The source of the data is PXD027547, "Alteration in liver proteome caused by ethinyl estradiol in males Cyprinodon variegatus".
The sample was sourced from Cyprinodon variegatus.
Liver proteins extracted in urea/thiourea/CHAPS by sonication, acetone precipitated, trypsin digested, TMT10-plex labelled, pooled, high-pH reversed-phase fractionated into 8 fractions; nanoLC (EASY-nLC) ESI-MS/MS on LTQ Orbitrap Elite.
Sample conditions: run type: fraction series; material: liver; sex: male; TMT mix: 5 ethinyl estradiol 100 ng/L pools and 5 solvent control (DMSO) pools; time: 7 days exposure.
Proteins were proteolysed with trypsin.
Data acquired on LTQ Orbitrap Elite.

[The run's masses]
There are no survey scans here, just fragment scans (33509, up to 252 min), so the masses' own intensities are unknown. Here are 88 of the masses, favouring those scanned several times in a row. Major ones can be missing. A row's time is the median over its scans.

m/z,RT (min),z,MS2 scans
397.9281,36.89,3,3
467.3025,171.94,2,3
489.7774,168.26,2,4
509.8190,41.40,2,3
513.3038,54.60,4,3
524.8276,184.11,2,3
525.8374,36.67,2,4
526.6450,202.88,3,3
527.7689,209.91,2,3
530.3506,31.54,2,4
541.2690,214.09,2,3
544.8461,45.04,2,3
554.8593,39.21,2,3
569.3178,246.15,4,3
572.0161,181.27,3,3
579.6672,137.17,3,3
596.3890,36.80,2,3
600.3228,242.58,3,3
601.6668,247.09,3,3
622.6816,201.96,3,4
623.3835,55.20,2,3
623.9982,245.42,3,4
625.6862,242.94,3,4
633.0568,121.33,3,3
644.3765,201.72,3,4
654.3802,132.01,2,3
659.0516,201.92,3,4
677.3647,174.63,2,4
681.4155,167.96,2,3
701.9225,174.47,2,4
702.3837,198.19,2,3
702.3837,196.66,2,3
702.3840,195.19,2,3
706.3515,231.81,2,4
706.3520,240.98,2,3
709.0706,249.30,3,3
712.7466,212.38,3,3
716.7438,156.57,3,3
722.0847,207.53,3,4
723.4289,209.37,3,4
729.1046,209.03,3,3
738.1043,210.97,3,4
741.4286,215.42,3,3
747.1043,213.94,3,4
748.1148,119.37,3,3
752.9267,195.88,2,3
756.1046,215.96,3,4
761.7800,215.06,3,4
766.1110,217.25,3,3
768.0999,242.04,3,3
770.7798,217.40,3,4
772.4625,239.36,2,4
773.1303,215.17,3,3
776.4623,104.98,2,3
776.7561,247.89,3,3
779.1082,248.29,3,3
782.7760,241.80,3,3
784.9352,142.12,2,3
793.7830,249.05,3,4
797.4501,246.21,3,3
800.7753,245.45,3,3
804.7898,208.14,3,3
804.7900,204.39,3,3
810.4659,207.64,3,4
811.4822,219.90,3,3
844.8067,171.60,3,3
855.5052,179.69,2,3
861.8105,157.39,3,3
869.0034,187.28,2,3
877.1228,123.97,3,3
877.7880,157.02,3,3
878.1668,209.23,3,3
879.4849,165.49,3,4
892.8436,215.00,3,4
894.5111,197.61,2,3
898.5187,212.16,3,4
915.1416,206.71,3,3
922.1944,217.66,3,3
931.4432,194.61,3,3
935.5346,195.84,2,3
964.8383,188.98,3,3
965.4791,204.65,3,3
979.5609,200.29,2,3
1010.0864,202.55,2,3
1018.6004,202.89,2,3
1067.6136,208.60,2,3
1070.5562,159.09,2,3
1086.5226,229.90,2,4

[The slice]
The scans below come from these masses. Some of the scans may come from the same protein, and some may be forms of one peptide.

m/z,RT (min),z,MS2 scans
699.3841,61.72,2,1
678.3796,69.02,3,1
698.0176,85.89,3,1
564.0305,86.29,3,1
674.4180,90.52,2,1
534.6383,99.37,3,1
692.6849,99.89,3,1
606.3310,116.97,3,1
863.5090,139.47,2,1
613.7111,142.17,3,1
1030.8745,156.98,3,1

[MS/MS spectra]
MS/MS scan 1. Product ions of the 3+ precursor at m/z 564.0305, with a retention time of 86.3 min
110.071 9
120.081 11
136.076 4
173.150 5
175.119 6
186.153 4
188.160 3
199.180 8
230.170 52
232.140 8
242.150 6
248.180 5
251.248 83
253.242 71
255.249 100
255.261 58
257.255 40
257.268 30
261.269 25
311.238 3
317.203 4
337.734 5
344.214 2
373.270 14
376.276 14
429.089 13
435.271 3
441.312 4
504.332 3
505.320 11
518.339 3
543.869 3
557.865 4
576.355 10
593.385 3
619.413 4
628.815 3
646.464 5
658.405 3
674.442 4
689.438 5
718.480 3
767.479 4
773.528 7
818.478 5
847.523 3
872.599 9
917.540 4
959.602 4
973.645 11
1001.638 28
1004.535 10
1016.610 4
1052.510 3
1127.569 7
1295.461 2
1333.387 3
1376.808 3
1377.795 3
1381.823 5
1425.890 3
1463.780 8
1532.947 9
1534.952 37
Ions assigned: 230.170 (intact tag); 317.203 (b1); 337.734 (b2++); 376.276 (y1); 505.320 (y2); 557.865 (b6++); 576.355 (y3); 593.385 (b7++); 646.464 (a2); 689.438 (y4); 773.528 (b3); 818.478 (y5); 872.599 (b4); 917.540 (y6); 973.645 (a5); 1001.638 (b5); 1016.610 (y7)
Match: [TMT6plex]-SK[TMT6plex]VVELAEK[TMT6plex] - 90%
Protein: Aminomethyltransferase (A0A3Q2CTK3)

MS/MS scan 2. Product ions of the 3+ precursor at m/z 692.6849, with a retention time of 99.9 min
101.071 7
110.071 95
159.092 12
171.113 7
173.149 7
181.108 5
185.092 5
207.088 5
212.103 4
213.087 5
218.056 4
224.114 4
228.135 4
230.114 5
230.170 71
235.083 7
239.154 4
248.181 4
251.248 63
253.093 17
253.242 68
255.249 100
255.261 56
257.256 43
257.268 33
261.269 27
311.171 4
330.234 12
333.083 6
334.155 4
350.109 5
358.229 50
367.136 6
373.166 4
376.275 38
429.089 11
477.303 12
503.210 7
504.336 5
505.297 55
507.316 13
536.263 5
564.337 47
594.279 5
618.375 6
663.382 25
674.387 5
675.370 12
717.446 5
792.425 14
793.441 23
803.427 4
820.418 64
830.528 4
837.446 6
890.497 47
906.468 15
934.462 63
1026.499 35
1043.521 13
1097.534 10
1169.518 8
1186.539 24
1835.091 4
Ions assigned: 101.071 (immonium Q); 110.071 (immonium H); 159.092 (immonium W); 185.092 (int DP-CO); 212.103 (int TQ-H2O); 213.087 (int DP); 230.114 (int TQ); 230.170 (intact tag); 253.093 (int HD); 330.234 (a1); 334.155 (int FW); 358.229 (b1); 367.136 (int NHD); 376.275 (y1); 477.303 (a2); 505.297 (b2); 507.316 (y2); 536.263 (b6++); 564.337 (y3); 663.382 (a3); 674.387 (y4-H2O); 675.370 (y4-NH3); 792.425 (a4); 793.441 (y5); 820.418 (b4); 890.497 (y6); 906.468 (a5); 934.462 (b5); 1169.518 (b7-NH3); 1186.539 (b7)
Match: [TMT6plex]-QFWENHDPTQGMK[TMT6plex] - 99%
Protein: Mitochondrial peptide methionine sulfoxide reductase (A0A3Q2FXK9)

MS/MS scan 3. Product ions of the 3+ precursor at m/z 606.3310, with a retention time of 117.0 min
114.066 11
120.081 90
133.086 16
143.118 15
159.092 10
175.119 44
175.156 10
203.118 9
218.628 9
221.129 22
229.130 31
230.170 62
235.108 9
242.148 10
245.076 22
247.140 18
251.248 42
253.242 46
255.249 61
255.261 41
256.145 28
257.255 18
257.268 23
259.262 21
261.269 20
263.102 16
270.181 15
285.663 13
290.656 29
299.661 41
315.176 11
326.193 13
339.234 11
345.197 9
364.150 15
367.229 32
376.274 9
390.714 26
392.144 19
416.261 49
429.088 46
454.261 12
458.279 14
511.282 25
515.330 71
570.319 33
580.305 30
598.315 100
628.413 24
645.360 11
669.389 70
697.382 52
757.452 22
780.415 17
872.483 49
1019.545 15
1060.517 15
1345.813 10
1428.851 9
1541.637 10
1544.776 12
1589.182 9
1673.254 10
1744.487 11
Ions assigned: 120.081 (immonium F); 175.119 (y1); 218.628 (b2-H2O++); 229.130 (y2-NH3); 230.170 (intact tag); 235.108 (int FD-CO); 242.148 (int GIA); 245.076 (int DE); 247.140 (b3-H2O++); 256.145 (b3++); 263.102 (int FD); 270.181 (int IVG); 290.656 (b4-H2O++); 299.661 (b4++); 339.234 (a1); 364.150 (int TFD); 367.229 (b1); 390.714 (b6-H2O++); 392.144 (int FDE); 416.261 (y4); 454.261 (b2); 511.282 (b3); 515.330 (y5); 570.319 (a4); 580.305 (b4-H2O); 598.315 (b4); 628.413 (y6); 669.389 (a5); 697.382 (b5); 757.452 (y7); 780.415 (b6-H2O); 872.483 (y8); 1019.545 (y9); 1060.517 (b8)
Match: [TMT6plex]-HSGSVTFDEIVGIAR - 99%
Protein: Large ribosomal subunit protein uL11 (A0A3Q2EJW1)

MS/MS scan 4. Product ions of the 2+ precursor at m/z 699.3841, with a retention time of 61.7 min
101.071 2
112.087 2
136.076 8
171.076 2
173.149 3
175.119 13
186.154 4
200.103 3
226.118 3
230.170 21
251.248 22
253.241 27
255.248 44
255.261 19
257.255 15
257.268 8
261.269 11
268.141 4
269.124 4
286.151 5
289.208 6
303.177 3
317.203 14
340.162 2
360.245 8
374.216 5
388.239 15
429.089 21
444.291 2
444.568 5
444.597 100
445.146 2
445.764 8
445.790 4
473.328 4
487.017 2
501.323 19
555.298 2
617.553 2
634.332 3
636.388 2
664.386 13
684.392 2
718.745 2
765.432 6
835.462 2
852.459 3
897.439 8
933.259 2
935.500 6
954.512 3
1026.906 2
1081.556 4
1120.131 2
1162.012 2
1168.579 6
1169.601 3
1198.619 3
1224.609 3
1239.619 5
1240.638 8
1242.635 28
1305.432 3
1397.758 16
Ions assigned: 101.071 (immonium Q); 112.087 (immonium R-NH3); 136.076 (immonium Y); 175.119 (y1); 230.170 (intact tag); 286.151 (y2-NH3); 289.208 (a1); 303.177 (y2); 317.203 (b1); 360.245 (a2); 374.216 (y3); 388.239 (b2); 473.328 (a3); 501.323 (b3); 636.388 (a4); 664.386 (b4); 765.432 (b5); 852.459 (b6); 897.439 (y8); 935.500 (b7-H2O); 1081.556 (y10); 1397.758 (precursor)
Match: [TMT6plex]-SAIYTSTAAQR - 99%
Protein: Mitochondrial peptide methionine sulfoxide reductase (A0A3Q2FXK9)

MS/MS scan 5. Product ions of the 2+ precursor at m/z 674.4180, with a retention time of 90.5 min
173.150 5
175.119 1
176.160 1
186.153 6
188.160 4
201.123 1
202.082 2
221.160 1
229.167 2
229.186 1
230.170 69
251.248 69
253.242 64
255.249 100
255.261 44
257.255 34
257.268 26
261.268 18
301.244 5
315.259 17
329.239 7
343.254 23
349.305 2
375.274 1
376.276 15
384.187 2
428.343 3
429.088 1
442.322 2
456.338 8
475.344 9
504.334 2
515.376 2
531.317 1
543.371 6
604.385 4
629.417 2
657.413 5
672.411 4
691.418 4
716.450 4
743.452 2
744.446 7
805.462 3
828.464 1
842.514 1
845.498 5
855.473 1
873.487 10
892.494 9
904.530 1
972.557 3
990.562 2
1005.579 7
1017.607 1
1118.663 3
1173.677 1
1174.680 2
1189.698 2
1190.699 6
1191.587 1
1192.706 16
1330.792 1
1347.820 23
Ions assigned: 230.170 (intact tag); 315.259 (a1); 343.254 (b1); 376.276 (y1); 428.343 (a2); 456.338 (b2); 475.344 (y2); 515.376 (a3); 543.371 (b3); 604.385 (y3); 629.417 (a4); 657.413 (b4); 691.418 (y4); 716.450 (a5); 744.446 (b5); 805.462 (y5); 845.498 (a6); 855.473 (b6-H2O); 873.487 (b6); 892.494 (y6); 972.557 (b7); 1005.579 (y7); 1347.820 (precursor)
Match: [TMT6plex]-LLSNSEVK[TMT6plex] - 99%
Protein: Aminomethyltransferase (A0A3Q2CTK3)

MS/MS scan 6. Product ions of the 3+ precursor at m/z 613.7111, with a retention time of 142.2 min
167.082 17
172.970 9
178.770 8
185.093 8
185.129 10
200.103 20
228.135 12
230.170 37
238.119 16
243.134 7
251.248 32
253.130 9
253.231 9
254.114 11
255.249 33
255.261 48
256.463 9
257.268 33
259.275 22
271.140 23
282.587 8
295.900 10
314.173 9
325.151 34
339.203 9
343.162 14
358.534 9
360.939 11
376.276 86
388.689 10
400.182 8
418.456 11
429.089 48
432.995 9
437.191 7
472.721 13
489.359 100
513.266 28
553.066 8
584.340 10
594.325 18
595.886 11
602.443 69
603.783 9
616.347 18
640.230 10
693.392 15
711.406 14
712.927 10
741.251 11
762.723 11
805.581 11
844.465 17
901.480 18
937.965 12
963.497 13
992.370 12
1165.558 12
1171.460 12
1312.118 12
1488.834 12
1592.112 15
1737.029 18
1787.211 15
Ions assigned: 200.103 (b2); 230.170 (intact tag); 253.130 (b3-H2O); 254.114 (b3-NH3); 271.140 (b3); 314.173 (int AIE); 343.162 (int PSAS); 376.276 (y1); 489.359 (y2); 513.266 (b5); 594.325 (b6-H2O); 602.443 (y3); 693.392 (b7-H2O); 711.406 (b7)
Match: QAAIEVVPSASALIIK[TMT6plex] - 90%
Protein: Large ribosomal subunit protein uL11 (A0A3Q2EJW1)

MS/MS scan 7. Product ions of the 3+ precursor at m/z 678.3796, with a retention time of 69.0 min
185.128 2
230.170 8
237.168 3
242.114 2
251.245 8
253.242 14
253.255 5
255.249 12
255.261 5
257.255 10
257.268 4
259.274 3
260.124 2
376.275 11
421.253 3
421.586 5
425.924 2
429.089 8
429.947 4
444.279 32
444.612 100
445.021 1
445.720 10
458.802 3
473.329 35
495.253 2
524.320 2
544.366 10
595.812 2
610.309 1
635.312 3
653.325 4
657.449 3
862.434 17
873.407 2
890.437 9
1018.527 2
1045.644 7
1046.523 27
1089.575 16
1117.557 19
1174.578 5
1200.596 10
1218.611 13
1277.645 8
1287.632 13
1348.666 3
Ions assigned: 230.170 (intact tag); 237.168 (y2++); 242.114 (int ATS-H2O); 260.124 (int ATS); 376.275 (y1); 445.720 (b6++); 473.329 (y2); 495.253 (b7++); 544.366 (y3); 653.325 (b11++); 657.449 (y4); 862.434 (a6); 873.407 (b6-NH3); 890.437 (b6); 1018.527 (a8); 1046.523 (b8); 1117.557 (b9); 1200.596 (b10-H2O); 1218.611 (b10); 1287.632 (b11-H2O)
Match: [TMT6plex]-RC[Carbamidomethyl]TGGEVGATSALAPK[TMT6plex] - 99%
Protein: Large ribosomal subunit protein uL11 (A0A3Q2EJW1)

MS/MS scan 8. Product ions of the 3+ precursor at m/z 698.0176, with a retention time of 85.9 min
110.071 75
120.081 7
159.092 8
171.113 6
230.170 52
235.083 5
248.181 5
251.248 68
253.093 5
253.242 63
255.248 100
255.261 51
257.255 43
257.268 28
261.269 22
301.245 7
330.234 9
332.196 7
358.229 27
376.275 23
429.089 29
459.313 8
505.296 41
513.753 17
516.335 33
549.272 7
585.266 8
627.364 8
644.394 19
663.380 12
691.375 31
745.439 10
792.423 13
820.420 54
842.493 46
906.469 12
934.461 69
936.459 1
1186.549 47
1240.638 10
Relative to scan 2, this peptide measures about 16.00 Da heavier. Recurring here: that scan's b1, b2, b4, b5, b7 and y1.
Ions assigned: 110.071 (immonium H); 120.081 (immonium F); 159.092 (immonium W); 230.170 (intact tag); 330.234 (a1); 358.229 (b1); 376.275 (y1); 459.313 (y2-CH4SO); 505.296 (b2); 516.335 (y3-CH4SO); 585.266 (b7-NH3++); 644.394 (y4-CH4SO); 663.380 (a3); 691.375 (b3); 745.439 (y5-CH4SO); 792.423 (a4); 820.420 (b4); 842.493 (y6-CH4SO); 906.469 (a5); 934.461 (b5); 1186.549 (b7)
Match: [TMT6plex]-QFWENHDPTQGM[Oxidation]K[TMT6plex] - 99%
Protein: Mitochondrial peptide methionine sulfoxide reductase (A0A3Q2FXK9)

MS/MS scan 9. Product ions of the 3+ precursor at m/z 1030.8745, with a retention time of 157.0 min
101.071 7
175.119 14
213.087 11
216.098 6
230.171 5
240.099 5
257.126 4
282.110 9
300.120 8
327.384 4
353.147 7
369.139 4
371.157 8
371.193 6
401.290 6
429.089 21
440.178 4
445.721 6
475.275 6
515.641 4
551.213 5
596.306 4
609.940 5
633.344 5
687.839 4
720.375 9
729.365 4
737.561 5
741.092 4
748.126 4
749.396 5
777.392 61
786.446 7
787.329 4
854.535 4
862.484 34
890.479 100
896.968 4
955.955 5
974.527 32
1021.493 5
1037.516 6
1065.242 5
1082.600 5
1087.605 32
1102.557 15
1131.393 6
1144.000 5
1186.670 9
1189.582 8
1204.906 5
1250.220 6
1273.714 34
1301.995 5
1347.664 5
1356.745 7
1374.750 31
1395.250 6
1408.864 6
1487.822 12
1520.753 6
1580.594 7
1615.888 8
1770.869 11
Ions assigned: 101.071 (immonium Q); 175.119 (y1); 213.087 (int PD); 216.098 (int SQ); 230.171 (intact tag); 257.126 (int QQ); 282.110 (int PDS-H2O); 300.120 (int PDS); 371.157 (int PDSA); 371.193 (int QEL); 401.290 (y3); 475.275 (b3); 633.344 (b5); 720.375 (b6); 749.396 (a7); 777.392 (b7); 786.446 (y6); 862.484 (a8); 890.479 (b8); 974.527 (y8); 1087.605 (y9); 1102.557 (b10); 1186.670 (y10); 1189.582 (b11); 1273.714 (y11); 1347.664 (b13); 1356.745 (y12-H2O); 1374.750 (y12); 1487.822 (y13); 1615.888 (y14)
Match: [TMT6plex]-GTSTGSGLPDSASQQLTSVISTQQELLR - 99%
Protein: Lectin, mannose-binding, 1 (A0A3Q2E995)

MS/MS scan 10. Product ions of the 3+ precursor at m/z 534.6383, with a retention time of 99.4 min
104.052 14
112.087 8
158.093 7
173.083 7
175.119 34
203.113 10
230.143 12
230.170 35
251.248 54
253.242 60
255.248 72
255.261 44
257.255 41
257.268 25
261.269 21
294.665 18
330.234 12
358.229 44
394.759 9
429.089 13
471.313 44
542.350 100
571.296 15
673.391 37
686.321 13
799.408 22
Ions assigned: 104.052 (immonium M); 112.087 (immonium R-NH3); 158.093 (y1-NH3); 175.119 (y1); 230.143 (y3++); 230.170 (intact tag); 294.665 (y4++); 330.234 (a1); 358.229 (b1); 471.313 (b2); 542.350 (b3); 571.296 (y4-NH3); 673.391 (b4); 686.321 (y5-NH3); 799.408 (y6-NH3)
Match: [TMT6plex]-QLAMILDEQRR - 99%
Protein: Lectin, mannose-binding, 1 (A0A3Q2E995)

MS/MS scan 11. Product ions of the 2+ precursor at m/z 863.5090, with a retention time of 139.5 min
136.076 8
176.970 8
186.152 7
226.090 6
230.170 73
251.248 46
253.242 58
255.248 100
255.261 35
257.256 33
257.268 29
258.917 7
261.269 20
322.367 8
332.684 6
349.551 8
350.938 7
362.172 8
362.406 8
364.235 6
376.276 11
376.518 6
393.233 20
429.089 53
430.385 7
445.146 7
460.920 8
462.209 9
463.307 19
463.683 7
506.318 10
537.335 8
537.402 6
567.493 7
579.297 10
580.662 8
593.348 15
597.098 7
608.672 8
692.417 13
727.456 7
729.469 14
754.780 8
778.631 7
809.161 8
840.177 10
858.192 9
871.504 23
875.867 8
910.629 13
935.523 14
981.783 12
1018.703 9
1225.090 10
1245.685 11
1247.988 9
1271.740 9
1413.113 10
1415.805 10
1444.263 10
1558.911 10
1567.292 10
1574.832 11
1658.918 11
Ions assigned: 136.076 (immonium Y); 230.170 (intact tag); 376.276 (y1); 393.233 (b1); 463.307 (y2); 506.318 (b2); 593.348 (b3); 692.417 (b4); 935.523 (y6); 1245.685 (b9-H2O)
Match: [TMT6plex]-YLSVVTEEISK[TMT6plex] - 90%
Protein: Lectin, mannose-binding, 1 (A0A3Q2E995)

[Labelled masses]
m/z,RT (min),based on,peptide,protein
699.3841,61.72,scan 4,[TMT6plex]-SAIYTSTAAQR,Mitochondrial peptide methionine sulfoxide reductase (A0A3Q2FXK9)
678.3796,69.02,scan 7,[TMT6plex]-RC[Carbamidomethyl]TGGEVGATSALAPK[TMT6plex],Large ribosomal subunit protein uL11 (A0A3Q2EJW1)
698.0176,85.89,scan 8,[TMT6plex]-QFWENHDPTQGM[Oxidation]K[TMT6plex],Mitochondrial peptide methionine sulfoxide reductase (A0A3Q2FXK9)
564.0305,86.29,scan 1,[TMT6plex]-SK[TMT6plex]VVELAEK[TMT6plex],Aminomethyltransferase (A0A3Q2CTK3)
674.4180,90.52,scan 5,[TMT6plex]-LLSNSEVK[TMT6plex],Aminomethyltransferase (A0A3Q2CTK3)
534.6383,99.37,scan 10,[TMT6plex]-QLAMILDEQRR,"Lectin, mannose-binding, 1 (A0A3Q2E995)"
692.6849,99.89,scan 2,[TMT6plex]-QFWENHDPTQGMK[TMT6plex],Mitochondrial peptide methionine sulfoxide reductase (A0A3Q2FXK9)
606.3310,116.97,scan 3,[TMT6plex]-HSGSVTFDEIVGIAR,Large ribosomal subunit protein uL11 (A0A3Q2EJW1)
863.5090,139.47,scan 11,[TMT6plex]-YLSVVTEEISK[TMT6plex],"Lectin, mannose-binding, 1 (A0A3Q2E995)"
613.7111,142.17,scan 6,QAAIEVVPSASALIIK[TMT6plex],Large ribosomal subunit protein uL11 (A0A3Q2EJW1)
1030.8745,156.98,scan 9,[TMT6plex]-GTSTGSGLPDSASQQLTSVISTQQELLR,"Lectin, mannose-binding, 1 (A0A3Q2E995)"

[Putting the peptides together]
- Scans 1 and 5: 2 peptides of Aminomethyltransferase (A0A3Q2CTK3). These scans cover residues 248-264 of its 412 residues.
- Scans 2, 4 and 8: 2 peptides of Mitochondrial peptide methionine sulfoxide reductase (A0A3Q2FXK9). These scans cover residues 148-160 and 171-181 of its 250 residues.
- Scans 3, 6 and 7: 3 peptides of Large ribosomal subunit protein uL11 (A0A3Q2EJW1). These scans cover residues 16-31, 68-83 and 100-114 of its 165 residues.
- Scans 9, 10 and 11: 3 peptides of Lectin, mannose-binding, 1 (A0A3Q2E995). These scans cover residues 346-367 and 369-396 of its 509 residues.